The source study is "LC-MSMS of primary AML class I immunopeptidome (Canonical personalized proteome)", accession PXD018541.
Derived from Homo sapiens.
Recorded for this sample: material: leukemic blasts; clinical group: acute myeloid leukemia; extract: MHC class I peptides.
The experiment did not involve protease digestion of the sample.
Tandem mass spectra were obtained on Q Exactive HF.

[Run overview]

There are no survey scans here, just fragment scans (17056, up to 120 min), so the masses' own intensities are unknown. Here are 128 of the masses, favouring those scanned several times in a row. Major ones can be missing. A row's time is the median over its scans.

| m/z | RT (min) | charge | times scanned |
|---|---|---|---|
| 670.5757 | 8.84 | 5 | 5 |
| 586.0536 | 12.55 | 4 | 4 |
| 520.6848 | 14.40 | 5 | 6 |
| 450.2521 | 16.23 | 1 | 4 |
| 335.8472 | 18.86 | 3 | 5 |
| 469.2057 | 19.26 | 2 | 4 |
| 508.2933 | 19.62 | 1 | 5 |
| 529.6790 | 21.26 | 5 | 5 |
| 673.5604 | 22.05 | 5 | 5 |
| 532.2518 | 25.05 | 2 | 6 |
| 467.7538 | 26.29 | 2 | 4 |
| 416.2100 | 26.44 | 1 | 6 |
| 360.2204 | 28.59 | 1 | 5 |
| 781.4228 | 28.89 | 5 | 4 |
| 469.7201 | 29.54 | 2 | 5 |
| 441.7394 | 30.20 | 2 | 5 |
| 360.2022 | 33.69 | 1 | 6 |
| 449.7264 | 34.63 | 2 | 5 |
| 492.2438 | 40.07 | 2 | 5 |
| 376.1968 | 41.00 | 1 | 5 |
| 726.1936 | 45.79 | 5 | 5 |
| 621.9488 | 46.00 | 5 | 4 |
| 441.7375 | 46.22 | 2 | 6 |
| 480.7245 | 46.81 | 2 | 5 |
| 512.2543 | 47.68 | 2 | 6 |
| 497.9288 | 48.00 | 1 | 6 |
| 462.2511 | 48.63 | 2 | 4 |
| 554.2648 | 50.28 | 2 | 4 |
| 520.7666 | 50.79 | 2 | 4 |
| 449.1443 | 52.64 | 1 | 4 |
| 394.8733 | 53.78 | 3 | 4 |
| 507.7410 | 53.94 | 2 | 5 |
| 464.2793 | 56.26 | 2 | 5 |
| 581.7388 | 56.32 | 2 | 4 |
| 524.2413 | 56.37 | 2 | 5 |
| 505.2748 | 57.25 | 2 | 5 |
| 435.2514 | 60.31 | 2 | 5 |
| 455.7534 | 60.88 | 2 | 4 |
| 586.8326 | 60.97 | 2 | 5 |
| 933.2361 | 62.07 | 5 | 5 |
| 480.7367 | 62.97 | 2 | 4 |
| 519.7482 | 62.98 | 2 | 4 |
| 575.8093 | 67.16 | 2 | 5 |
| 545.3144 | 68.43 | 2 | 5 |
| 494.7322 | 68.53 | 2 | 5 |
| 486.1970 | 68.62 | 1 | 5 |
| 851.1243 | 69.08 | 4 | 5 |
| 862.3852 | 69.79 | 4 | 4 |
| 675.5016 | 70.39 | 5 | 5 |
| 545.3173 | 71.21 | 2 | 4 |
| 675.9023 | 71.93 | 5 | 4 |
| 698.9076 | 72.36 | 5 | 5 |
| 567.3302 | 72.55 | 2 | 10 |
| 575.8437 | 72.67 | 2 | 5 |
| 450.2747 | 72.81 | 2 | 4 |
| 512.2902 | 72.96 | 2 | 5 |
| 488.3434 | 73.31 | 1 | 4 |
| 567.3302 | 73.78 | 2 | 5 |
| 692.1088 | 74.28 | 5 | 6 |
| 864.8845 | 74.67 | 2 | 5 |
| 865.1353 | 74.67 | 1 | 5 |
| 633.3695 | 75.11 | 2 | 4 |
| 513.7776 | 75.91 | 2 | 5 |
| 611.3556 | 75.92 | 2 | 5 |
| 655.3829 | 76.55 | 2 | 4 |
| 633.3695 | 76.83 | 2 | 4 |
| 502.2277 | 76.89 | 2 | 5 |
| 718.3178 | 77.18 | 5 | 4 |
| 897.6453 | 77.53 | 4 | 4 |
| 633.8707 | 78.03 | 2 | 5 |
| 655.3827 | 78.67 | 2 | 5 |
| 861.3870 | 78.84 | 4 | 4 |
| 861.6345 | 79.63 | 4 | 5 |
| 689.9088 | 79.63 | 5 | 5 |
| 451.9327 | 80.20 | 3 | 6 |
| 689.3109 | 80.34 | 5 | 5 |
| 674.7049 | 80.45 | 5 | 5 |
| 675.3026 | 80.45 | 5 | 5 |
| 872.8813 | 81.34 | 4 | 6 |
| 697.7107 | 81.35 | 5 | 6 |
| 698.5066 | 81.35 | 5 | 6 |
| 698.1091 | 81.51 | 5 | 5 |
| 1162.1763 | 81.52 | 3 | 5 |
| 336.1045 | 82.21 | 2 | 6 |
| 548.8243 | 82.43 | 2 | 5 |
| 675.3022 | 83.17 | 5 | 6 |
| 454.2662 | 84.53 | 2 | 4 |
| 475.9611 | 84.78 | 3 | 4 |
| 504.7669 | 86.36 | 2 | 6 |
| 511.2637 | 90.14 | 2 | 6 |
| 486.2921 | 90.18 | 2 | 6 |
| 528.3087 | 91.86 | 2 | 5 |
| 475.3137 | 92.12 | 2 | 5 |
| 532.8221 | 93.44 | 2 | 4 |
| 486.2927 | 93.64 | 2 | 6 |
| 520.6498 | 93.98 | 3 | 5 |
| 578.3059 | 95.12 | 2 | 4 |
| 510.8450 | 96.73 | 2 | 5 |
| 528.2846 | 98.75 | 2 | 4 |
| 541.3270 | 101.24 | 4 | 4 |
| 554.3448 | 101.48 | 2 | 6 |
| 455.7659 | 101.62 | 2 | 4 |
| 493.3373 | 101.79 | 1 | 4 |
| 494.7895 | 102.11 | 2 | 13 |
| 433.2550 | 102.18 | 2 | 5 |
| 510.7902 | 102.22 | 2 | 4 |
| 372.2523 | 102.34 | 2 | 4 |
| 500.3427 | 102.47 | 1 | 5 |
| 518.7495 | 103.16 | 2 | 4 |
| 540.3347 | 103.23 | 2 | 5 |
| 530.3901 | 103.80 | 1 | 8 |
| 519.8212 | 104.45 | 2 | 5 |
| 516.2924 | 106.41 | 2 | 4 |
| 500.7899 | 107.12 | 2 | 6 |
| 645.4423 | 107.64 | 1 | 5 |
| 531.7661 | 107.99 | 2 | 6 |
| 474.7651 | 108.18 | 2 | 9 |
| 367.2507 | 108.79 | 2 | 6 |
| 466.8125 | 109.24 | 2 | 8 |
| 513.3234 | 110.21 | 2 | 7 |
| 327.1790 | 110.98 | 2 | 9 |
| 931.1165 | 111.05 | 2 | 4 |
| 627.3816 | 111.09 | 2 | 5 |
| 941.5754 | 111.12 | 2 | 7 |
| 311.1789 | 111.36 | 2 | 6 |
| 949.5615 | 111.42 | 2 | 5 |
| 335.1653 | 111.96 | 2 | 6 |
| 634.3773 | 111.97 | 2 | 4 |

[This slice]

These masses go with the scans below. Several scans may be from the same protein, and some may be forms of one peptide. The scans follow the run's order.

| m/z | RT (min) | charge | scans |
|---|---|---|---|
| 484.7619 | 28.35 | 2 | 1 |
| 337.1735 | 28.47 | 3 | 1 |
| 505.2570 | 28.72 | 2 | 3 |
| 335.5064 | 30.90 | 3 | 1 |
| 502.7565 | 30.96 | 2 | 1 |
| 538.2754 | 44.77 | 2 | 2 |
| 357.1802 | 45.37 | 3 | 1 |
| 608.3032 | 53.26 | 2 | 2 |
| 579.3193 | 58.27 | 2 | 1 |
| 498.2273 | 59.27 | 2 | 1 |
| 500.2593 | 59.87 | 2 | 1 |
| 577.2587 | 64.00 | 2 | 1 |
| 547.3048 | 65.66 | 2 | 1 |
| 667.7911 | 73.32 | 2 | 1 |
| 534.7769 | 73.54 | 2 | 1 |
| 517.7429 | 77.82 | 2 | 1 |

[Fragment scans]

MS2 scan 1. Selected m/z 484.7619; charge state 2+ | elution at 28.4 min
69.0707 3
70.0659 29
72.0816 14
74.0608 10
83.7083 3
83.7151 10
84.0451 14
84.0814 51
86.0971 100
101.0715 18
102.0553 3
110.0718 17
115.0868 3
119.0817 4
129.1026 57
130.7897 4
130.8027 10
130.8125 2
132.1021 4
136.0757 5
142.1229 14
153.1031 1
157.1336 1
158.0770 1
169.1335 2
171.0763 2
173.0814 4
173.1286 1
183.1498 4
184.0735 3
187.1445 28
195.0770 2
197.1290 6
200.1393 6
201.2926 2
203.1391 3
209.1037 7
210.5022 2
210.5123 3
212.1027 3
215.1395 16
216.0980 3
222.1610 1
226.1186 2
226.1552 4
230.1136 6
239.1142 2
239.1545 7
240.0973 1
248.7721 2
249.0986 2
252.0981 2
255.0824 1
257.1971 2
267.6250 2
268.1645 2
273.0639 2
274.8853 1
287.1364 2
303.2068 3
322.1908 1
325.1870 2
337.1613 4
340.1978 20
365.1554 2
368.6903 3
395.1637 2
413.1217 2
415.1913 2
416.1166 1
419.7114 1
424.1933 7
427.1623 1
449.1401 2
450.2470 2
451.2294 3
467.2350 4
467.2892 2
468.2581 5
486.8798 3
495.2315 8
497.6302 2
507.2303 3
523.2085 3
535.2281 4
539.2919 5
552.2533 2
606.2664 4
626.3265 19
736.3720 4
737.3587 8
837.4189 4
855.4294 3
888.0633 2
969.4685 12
Ions assigned:
| m/z | ion |
|---|---|
| 86.10 | L/I immonium |
| 187.14 | a2 |
| 340.20 | y3 |
| 626.33 | y6 |
| 101.07 | Q immonium |
| 110.07 | H immonium |
| 215.14 | b2 |
| 84.05 | Q-17 immonium |
| 74.06 | T immonium |
| 737.36 | y7-17 |
| 424.19 | int(SAQH) |
| 197.13 | b2-18 |
| 539.29 | y5 |
| 468.26 | y4 |
| 736.37 | y7-18 |
| 837.42 | b8 |
| 132.10 | y1 |
| 337.16 | int(AQH) |
| 368.69 | y7-18^2+ |
| 203.14 | y2 |
| 451.23 | y4-17 |
| 855.43 | y8 |
| 287.14 | int(QSA) |
| 325.19 | b3-18 |
| 415.19 | int(QSAQ) |
| 450.25 | y4-18 |
| 226.12 | y4-17^2+ |
| 419.71 | y8-17^2+ |
Potential peptides: {"ITQSAQHAL": 0.99}

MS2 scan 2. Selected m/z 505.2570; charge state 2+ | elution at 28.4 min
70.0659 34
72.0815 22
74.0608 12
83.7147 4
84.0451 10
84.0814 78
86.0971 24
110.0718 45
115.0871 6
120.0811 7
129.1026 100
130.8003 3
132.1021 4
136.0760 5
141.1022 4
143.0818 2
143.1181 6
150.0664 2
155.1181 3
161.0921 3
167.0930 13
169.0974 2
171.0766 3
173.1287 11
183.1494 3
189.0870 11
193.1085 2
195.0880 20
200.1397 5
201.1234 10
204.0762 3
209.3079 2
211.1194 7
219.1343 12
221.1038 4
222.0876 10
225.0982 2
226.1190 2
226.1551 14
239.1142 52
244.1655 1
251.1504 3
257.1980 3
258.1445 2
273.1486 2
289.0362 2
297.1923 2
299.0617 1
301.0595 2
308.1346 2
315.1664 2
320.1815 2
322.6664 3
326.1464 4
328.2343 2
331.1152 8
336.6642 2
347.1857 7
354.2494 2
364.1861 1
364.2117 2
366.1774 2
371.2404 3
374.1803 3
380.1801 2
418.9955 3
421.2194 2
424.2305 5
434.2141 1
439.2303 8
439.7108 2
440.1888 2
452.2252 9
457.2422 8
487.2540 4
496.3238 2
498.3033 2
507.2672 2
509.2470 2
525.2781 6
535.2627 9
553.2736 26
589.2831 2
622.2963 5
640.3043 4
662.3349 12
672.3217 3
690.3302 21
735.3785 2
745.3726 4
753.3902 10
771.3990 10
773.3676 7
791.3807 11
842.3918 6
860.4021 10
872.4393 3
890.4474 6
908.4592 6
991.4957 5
Ions assigned:
| m/z | ion |
|---|---|
| 239.11 | b2 |
| 110.07 | H immonium |
| 553.27 | b5 |
| 86.10 | L/I immonium |
| 690.33 | b6 |
| 219.13 | y2 |
| 662.33 | a6 |
| 74.06 | a1 |
| 791.38 | b7 |
| 201.12 | y2-18 |
| 860.40 | b8-18 |
| 753.39 | y7-18 |
| 771.40 | y7 |
| 452.23 | int(HSNL) |
| 535.26 | b5-18 |
| 457.24 | y4 |
| 439.23 | y4-18 |
| 211.12 | a2 |
| 773.37 | b7-18 |
| 908.46 | y8 |
| 890.45 | y8-18 |
| 525.28 | a5 |
| 221.10 | b2-18 |
| 132.10 | y1 |
| 326.15 | b3 |
| 672.32 | b6-18 |
| 440.19 | b4 |
| 320.18 | y3 |
| 336.66 | b6-18^2+ |
| 439.71 | b8^2+ |
| 308.13 | b3-18 |
| 315.17 | int(SNL) |
Potential peptides: {"THSNLHTSI": 0.99}

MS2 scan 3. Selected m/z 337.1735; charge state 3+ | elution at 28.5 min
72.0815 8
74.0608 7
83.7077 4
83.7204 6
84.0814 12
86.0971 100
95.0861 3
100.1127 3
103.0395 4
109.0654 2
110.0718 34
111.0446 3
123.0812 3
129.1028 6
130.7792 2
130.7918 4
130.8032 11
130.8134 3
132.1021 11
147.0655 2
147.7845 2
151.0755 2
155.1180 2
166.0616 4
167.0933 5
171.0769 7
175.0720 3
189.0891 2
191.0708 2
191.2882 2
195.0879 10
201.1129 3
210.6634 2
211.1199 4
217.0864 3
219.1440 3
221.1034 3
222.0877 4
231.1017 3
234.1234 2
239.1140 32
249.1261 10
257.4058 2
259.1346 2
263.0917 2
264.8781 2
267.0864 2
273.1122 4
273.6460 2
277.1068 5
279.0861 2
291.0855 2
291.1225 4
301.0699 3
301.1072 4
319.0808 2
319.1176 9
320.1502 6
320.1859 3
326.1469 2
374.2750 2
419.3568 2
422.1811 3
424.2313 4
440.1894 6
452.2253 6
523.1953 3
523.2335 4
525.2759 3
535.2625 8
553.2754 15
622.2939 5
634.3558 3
Same neutral mass as scan 2, at another charge and at about the same time. The peaks in common include scan 2's b2, b3, b4, b5, y1 and y3.
Ions assigned:
| m/z | ion |
|---|---|
| 86.10 | L/I immonium |
| 110.07 | H immonium |
| 239.11 | b2 |
| 553.28 | b5 |
| 132.10 | y1 |
| 535.26 | b5-18 |
| 74.06 | a1 |
| 171.08 | int(TS-18) |
| 452.23 | int(HSNL) |
| 440.19 | b4 |
| 211.12 | a2 |
| 221.10 | b2-18 |
| 320.19 | y3 |
| 422.18 | b4-18 |
| 525.28 | a5 |
| 326.15 | b3 |
| 189.09 | int(TS) |
Potential peptides: {"THSNLHTSI": 0.99}

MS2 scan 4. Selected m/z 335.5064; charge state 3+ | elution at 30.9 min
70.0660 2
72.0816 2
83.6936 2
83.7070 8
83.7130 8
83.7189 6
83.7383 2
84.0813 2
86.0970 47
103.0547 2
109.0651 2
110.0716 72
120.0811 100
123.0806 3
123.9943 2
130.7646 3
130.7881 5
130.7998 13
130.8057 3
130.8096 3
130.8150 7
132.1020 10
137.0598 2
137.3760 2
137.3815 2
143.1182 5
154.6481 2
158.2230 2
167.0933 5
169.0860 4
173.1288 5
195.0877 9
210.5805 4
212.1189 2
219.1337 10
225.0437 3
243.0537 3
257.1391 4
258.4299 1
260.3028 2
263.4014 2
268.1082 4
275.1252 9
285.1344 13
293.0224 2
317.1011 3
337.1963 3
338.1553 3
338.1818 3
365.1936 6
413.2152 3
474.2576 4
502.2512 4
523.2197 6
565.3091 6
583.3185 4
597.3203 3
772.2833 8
Ions assigned:
| m/z | ion |
|---|---|
| 120.08 | F immonium |
| 110.07 | H immonium |
| 86.10 | L/I immonium |
| 285.13 | b2 |
| 132.10 | y1 |
| 219.13 | y2 |
| 275.13 | int(HH) |
| 195.09 | int(HG) |
| 565.31 | y6-18 |
| 365.19 | int(HGLG) |
| 167.09 | int(HG-28) |
| 257.14 | a2 |
| 583.32 | y6 |
| 338.18 | y3-18 |
| 413.22 | y4 |
Potential peptides: {"FHHGLGHSL": 0.99}

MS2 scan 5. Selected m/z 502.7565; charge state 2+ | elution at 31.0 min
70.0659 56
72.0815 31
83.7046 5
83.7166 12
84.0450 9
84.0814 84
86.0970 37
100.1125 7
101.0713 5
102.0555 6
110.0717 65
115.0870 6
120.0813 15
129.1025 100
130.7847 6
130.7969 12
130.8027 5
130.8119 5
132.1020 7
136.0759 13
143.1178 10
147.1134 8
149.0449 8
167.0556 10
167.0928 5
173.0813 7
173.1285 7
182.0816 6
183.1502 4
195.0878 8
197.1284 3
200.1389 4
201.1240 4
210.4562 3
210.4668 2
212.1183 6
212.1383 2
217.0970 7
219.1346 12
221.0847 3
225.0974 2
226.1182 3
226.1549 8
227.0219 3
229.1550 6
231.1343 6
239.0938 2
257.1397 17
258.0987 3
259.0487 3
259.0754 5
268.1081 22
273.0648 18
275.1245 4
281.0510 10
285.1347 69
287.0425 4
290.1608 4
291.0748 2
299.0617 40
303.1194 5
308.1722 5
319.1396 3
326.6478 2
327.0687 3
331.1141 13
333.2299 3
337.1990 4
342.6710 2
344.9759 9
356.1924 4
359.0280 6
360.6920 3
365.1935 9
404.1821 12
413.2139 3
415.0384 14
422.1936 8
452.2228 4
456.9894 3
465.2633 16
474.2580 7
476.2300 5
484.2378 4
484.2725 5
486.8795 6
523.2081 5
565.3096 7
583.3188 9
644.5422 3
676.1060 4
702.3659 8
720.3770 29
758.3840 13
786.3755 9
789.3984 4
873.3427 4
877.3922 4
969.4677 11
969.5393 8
The same neutral mass as scan 4, at another charge and at about the same time. Shared peaks include scan 4's b2, y1, y2, y4 and y6.
Ions assigned:
| m/z | ion |
|---|---|
| 285.13 | b2 |
| 110.07 | H immonium |
| 86.10 | L/I immonium |
| 720.38 | y7 |
| 257.14 | a2 |
| 120.08 | F immonium |
| 758.38 | a7 |
| 219.13 | y2 |
| 404.18 | b3-18 |
| 583.32 | y6 |
| 786.38 | b7 |
| 365.19 | int(HGLG) |
| 702.37 | y7-18 |
| 422.19 | b3 |
| 132.10 | y1 |
| 565.31 | y6-18 |
| 308.17 | int(HGL) |
| 201.12 | y2-18 |
| 356.19 | y3 |
| 413.21 | y4 |
| 360.69 | y7^2+ |
Potential peptides: {"FHHGLGHSL": 0.99}

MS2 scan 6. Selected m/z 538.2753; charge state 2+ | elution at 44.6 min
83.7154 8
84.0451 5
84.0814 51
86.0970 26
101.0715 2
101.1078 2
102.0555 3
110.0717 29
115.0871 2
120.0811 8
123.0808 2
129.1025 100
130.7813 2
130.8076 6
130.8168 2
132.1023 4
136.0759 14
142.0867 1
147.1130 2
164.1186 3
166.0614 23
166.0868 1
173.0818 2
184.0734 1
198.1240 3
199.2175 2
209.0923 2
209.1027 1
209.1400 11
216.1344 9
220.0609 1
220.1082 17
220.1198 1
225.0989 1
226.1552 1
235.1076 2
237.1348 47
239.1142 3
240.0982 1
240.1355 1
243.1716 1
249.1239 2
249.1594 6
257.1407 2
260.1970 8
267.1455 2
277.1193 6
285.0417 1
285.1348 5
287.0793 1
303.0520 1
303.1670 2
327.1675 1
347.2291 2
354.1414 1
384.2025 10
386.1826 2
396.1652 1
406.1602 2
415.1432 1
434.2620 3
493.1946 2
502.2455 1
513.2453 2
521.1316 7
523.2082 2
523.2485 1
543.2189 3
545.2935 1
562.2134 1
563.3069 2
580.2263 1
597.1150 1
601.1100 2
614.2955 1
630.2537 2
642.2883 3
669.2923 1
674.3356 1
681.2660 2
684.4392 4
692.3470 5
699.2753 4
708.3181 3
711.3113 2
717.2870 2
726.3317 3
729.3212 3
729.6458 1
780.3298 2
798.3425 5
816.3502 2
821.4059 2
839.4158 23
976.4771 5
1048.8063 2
Ions assigned:
| m/z | ion |
|---|---|
| 84.08 | K-17 immonium |
| 237.13 | b2 |
| 110.07 | H immonium |
| 86.10 | L/I immonium |
| 839.42 | y7 |
| 209.14 | a2 |
| 384.20 | b3 |
| 120.08 | F immonium |
| 260.20 | y2 |
| 798.34 | b7-18 |
| 84.05 | E-18 immonium |
| 976.48 | y8 |
| 692.35 | y6 |
| 132.10 | y1 |
| 102.06 | E immonium |
| 434.26 | y4 |
| 729.32 | b6 |
| 543.22 | int(HFEE) |
| 642.29 | b5 |
| 493.19 | int(FEES) |
| 347.23 | y3 |
| 513.25 | b4 |
| 816.35 | b7 |
| 406.16 | int(FEE) |
| 563.31 | y5 |
| 711.31 | b6-18 |
| 303.17 | int(SSK) |
| 101.11 | K immonium |
| 821.41 | y7-18 |
| 545.29 | y5-18 |
| 674.34 | y6-18 |
| 614.30 | a5 |
| 243.17 | y2-17 |
Potential peptides: {"VHFEESSKL": 0.99}

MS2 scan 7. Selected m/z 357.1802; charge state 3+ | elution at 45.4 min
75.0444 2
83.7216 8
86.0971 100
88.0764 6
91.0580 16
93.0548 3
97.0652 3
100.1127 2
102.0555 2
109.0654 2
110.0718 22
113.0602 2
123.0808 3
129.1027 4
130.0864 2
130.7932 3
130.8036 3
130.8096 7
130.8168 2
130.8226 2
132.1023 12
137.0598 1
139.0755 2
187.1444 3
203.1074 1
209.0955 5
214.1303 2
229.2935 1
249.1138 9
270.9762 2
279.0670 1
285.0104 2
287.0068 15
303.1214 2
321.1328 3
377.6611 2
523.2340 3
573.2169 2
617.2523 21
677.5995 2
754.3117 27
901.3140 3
Ions assigned:
| m/z | ion |
|---|---|
| 86.10 | L/I immonium |
| 754.31 | b6 |
| 110.07 | H immonium |
| 617.25 | b5 |
| 132.10 | y1 |
| 102.06 | E immonium |
| 377.66 | b6^2+ |
Potential peptides: {"TRDEDHIAL": 0.85}

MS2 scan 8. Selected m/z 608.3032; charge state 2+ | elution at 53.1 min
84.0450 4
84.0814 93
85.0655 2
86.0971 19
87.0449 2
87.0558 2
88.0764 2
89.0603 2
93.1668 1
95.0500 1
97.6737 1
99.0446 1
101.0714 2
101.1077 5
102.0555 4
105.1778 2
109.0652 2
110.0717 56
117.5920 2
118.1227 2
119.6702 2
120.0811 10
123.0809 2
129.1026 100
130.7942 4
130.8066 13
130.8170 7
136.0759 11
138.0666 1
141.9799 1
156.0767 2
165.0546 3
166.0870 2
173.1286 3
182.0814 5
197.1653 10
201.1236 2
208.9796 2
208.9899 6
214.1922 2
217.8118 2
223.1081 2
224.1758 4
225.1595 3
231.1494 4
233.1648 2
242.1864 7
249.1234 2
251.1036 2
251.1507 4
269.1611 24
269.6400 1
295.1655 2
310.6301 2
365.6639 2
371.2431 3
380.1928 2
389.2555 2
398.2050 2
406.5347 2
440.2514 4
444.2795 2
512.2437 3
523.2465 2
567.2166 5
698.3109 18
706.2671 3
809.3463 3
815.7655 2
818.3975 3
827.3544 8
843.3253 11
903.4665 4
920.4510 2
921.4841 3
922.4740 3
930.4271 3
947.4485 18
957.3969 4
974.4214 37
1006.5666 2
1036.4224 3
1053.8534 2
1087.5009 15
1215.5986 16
Ions assigned:
| m/z | ion |
|---|---|
| 84.08 | K-17 immonium |
| 110.07 | H immonium |
| 974.42 | y8 |
| 269.16 | y2 |
| 86.10 | L/I immonium |
| 698.31 | y6 |
| 947.45 | b8 |
| 1215.60 | prec |
| 1087.50 | y9 |
| 120.08 | F immonium |
| 827.35 | y7 |
| 242.19 | b2 |
| 101.11 | a1 |
| 84.05 | E-18 immonium |
| 957.40 | y8-17 |
| 102.06 | E immonium |
| 224.18 | b2-18 |
| 251.15 | y2-18 |
| 512.24 | y4 |
| 930.43 | b8-17 |
| 225.16 | b2-17 |
| 371.24 | b3-18 |
| 809.35 | y7-18 |
| 818.40 | b7 |
| 398.21 | y3 |
| 380.19 | y3-18 |
| 389.26 | b3 |
| 87.06 | N immonium |
| 214.19 | a2 |
Potential peptides: {"KLFEGENEHL": 0.99}

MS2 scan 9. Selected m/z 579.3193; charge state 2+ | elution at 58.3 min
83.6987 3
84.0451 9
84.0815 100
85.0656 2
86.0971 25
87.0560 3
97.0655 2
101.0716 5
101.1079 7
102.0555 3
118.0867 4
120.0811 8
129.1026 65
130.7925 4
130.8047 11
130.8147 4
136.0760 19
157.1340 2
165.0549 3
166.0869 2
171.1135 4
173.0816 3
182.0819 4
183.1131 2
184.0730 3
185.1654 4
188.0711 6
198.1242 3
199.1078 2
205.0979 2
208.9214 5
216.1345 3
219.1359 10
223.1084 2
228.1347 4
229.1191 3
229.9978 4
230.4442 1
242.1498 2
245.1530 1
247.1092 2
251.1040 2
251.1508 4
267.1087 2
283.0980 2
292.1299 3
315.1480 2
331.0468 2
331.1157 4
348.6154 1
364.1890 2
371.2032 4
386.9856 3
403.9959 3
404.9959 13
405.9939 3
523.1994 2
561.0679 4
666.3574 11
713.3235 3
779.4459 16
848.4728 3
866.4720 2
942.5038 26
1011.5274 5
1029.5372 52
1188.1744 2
Ions assigned:
| m/z | ion |
|---|---|
| 84.08 | K-17 immonium |
| 1029.54 | y8 |
| 942.50 | y7 |
| 86.10 | L/I immonium |
| 136.08 | Y immonium |
| 779.45 | y6 |
| 666.36 | y5 |
| 84.05 | Q-17 immonium |
| 101.11 | a1 |
| 1011.53 | y8-18 |
| 101.07 | Q immonium |
| 182.08 | y1 |
| 216.13 | b2 |
| 198.12 | b2-18 |
| 292.13 | y2-18 |
| 199.11 | b2-17 |
| 364.19 | int(SYL) |
Potential peptides: {"KSYLSRLQY": 0.99}

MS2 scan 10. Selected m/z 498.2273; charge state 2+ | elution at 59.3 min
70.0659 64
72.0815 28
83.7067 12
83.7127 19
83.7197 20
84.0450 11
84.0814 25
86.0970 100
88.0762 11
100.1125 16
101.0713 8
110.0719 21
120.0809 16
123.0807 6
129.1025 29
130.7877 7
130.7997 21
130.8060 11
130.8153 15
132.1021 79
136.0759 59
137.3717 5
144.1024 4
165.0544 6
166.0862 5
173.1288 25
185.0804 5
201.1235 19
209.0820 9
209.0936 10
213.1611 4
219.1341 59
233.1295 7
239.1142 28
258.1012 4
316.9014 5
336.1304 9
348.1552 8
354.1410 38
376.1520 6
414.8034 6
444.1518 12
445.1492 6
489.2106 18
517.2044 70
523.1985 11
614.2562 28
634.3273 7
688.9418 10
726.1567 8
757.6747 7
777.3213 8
Ions assigned:
| m/z | ion |
|---|---|
| 86.10 | L/I immonium |
| 132.10 | y1 |
| 517.20 | b4 |
| 70.07 | P immonium |
| 219.13 | y2 |
| 136.08 | Y immonium |
| 354.14 | b3 |
| 239.11 | b2 |
| 614.26 | b5 |
| 110.07 | H immonium |
| 201.12 | y2-18 |
| 489.21 | a4 |
| 336.13 | b3-18 |
| 777.32 | b6 |
| 348.16 | int(PYS) |
| 376.15 | int(DYP) |
Potential peptides: {"THDYPYSL": 0.99}

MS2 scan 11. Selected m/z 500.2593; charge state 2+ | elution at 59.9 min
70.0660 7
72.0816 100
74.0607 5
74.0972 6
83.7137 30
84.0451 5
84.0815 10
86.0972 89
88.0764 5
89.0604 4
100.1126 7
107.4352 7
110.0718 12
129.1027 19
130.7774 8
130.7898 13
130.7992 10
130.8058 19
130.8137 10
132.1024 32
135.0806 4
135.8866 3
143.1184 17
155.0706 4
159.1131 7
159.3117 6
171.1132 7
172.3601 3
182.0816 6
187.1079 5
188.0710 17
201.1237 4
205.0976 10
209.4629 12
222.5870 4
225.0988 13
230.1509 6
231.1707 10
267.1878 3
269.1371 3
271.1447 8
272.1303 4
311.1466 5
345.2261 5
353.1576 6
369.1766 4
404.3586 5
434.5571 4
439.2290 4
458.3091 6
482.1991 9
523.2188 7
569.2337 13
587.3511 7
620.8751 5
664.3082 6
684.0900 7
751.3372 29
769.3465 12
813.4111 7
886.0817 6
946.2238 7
Ions assigned:
| m/z | ion |
|---|---|
| 72.08 | V immonium |
| 86.10 | L/I immonium |
| 132.10 | y1 |
| 751.34 | b7-18 |
| 225.10 | b2 |
| 569.23 | b5 |
| 769.35 | b7 |
| 110.07 | H immonium |
| 231.17 | y2 |
| 482.20 | b4 |
| 159.11 | int(SV-28) |
| 353.16 | b3 |
| 664.31 | b6-18 |
| 187.11 | int(SV) |
| 84.05 | E-18 immonium |
| 201.12 | int(SL) |
Potential peptides: {"SHQESLSVL": 0.99}

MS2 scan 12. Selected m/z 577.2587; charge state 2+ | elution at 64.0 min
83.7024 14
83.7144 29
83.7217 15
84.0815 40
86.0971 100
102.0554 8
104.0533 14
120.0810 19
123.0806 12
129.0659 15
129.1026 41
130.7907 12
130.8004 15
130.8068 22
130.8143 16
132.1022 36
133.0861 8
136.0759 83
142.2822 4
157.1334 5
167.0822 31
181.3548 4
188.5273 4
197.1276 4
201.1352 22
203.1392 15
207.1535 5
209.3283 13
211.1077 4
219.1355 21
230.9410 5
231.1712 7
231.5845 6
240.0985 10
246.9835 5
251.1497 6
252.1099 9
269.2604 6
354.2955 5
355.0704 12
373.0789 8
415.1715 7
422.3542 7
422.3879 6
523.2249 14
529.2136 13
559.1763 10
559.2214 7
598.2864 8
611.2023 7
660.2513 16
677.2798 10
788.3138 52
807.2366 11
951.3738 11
Ions assigned:
| m/z | ion |
|---|---|
| 86.10 | L/I immonium |
| 136.08 | Y immonium |
| 788.31 | b6 |
| 132.10 | y1 |
| 660.25 | b5 |
| 203.14 | y2 |
| 104.05 | M immonium |
| 529.21 | b4 |
| 951.37 | b7 |
| 252.11 | b2 |
| 415.17 | b3 |
Potential peptides: {"NHYNMQYAL": 0.99}

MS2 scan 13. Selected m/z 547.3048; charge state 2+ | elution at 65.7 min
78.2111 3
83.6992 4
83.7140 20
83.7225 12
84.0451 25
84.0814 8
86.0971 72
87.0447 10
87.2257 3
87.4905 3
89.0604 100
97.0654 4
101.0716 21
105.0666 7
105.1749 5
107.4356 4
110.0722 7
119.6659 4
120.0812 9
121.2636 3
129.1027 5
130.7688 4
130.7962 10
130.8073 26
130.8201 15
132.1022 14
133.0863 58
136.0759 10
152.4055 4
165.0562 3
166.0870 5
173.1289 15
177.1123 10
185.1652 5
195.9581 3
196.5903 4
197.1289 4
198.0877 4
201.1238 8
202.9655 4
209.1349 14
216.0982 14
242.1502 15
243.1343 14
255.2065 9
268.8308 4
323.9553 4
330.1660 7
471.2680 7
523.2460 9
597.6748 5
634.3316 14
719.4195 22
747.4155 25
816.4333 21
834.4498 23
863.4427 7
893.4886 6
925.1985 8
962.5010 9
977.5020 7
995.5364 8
Ions assigned:
| m/z | ion |
|---|---|
| 86.10 | L/I immonium |
| 84.05 | Q-17 immonium |
| 747.42 | b6 |
| 834.45 | b7 |
| 719.42 | a6 |
| 101.07 | Q immonium |
| 816.43 | b7-18 |
| 242.15 | y2-18 |
| 173.13 | a2 |
| 132.10 | y1 |
| 634.33 | b5 |
| 243.13 | y2-17 |
| 136.08 | Y immonium |
| 962.50 | b8 |
| 201.12 | b2 |
| 471.27 | b4 |
| 977.50 | y8-17 |
| 330.17 | y3-17 |
| 893.49 | y7 |
Potential peptides: {"VTNRYLSQL": 0.99}

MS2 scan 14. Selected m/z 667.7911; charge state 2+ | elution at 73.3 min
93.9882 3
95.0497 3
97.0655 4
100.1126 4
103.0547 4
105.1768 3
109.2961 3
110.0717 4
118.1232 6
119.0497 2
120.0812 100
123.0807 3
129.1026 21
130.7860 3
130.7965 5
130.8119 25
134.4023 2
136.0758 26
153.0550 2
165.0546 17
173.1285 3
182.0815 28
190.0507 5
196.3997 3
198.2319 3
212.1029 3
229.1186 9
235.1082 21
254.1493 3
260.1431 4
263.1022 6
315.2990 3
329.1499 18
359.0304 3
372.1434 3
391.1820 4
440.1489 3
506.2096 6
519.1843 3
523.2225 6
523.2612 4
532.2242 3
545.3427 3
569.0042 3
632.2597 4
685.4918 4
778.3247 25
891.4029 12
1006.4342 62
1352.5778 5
Ions assigned:
| m/z | ion |
|---|---|
| 120.08 | F immonium |
| 1006.43 | b9 |
| 182.08 | y1 |
| 136.08 | Y immonium |
| 778.32 | b7 |
| 235.11 | int(DF-28) |
| 329.15 | y2 |
| 891.40 | b8 |
| 229.12 | int(ID) |
| 506.21 | b4 |
| 263.10 | int(DF) |
| 391.18 | b3 |
| 260.14 | b2 |
| 632.26 | b6-18 |
Potential peptides: {"KMMDSGQIDFY": 0.99}

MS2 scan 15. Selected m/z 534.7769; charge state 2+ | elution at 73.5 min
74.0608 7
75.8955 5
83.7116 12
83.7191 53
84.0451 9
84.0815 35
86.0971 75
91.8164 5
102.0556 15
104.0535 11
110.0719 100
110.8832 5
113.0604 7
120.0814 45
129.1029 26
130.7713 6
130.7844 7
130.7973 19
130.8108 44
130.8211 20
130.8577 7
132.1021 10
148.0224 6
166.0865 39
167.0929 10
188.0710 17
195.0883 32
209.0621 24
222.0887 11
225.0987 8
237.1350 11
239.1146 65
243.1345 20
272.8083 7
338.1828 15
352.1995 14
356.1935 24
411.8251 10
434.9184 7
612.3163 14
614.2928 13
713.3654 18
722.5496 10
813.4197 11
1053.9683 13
Ions assigned:
| m/z | ion |
|---|---|
| 110.07 | H immonium |
| 86.10 | L/I immonium |
| 239.11 | b2 |
| 120.08 | F immonium |
| 356.19 | y3 |
| 713.37 | b6 |
| 338.18 | y3-18 |
| 352.20 | b3 |
| 614.29 | b5 |
| 237.14 | int(VH) |
| 132.10 | y1 |
| 225.10 | int(HS) |
| 74.06 | a1 |
Potential peptides: {"THLFDVHSL": 0.99}

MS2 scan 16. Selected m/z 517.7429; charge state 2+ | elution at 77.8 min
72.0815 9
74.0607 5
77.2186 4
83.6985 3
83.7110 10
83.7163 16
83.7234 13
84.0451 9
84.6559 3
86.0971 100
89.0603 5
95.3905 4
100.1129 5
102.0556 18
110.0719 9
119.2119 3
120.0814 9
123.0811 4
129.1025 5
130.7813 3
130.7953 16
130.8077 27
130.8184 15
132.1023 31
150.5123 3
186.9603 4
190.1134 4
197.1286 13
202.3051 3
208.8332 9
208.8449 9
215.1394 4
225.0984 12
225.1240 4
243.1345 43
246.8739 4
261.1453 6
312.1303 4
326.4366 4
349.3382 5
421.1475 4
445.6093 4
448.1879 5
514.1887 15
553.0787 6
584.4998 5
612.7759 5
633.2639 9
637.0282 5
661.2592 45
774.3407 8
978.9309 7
Ions assigned:
| m/z | ion |
|---|---|
| 86.10 | L/I immonium |
| 661.26 | b6 |
| 243.13 | y2-18 |
| 132.10 | y1 |
| 102.06 | E immonium |
| 514.19 | b5 |
| 225.10 | b2 |
| 633.26 | a6 |
| 84.05 | E-18 immonium |
| 120.08 | F immonium |
| 110.07 | H immonium |
| 774.34 | b7 |
| 261.15 | y2 |
| 312.13 | b3 |
Potential peptides: {"SHSSDFIEL": 0.99}

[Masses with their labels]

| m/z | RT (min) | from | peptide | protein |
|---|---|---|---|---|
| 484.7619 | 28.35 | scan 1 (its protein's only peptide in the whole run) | ITQSAQHAL | ILF3 (rests on one peptide) |
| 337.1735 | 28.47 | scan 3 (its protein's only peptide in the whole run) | THSNLHTSI | GIGYF2 (rests on one peptide) |
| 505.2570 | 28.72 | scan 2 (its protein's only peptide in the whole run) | THSNLHTSI | GIGYF2 (rests on one peptide) |
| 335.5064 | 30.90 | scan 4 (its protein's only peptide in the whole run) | FHHGLGHSL | UBN1 (rests on one peptide) |
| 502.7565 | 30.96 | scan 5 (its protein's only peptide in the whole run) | FHHGLGHSL | UBN1 (rests on one peptide) |
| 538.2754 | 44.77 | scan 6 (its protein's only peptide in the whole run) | VHFEESSKL | XRCC6 (rests on one peptide) |
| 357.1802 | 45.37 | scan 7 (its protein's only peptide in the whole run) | TRDEDHIAL | SRPK1 (rests on one peptide) |
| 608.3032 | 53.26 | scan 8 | KLFEGENEHL | IQGAP2 |
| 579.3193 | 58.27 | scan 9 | KSYLSRLQY | IQGAP2 |
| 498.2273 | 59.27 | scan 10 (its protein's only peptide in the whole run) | THDYPYSL | TMEM214 (rests on one peptide) |
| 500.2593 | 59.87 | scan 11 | SHQESLSVL | FANCI |
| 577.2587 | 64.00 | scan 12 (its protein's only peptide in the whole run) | NHYNMQYAL | PWP2 (rests on one peptide) |
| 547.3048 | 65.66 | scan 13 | VTNRYLSQL | COPE |
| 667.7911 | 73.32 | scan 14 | KMMDSGQIDFY | GMEB1 |
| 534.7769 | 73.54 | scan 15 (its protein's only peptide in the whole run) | THLFDVHSL | USP30 (rests on one peptide) |
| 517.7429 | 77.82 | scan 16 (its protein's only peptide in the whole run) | SHSSDFIEL | TMCO6 (rests on one peptide) |

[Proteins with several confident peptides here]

- Scans 8 and 9: 2 peptides of Ras GTPase-activating-like protein IQGAP2 (IQGAP2, Q13576). These scans cover residues 738-746 and 1152-1161 of its 1575 residues.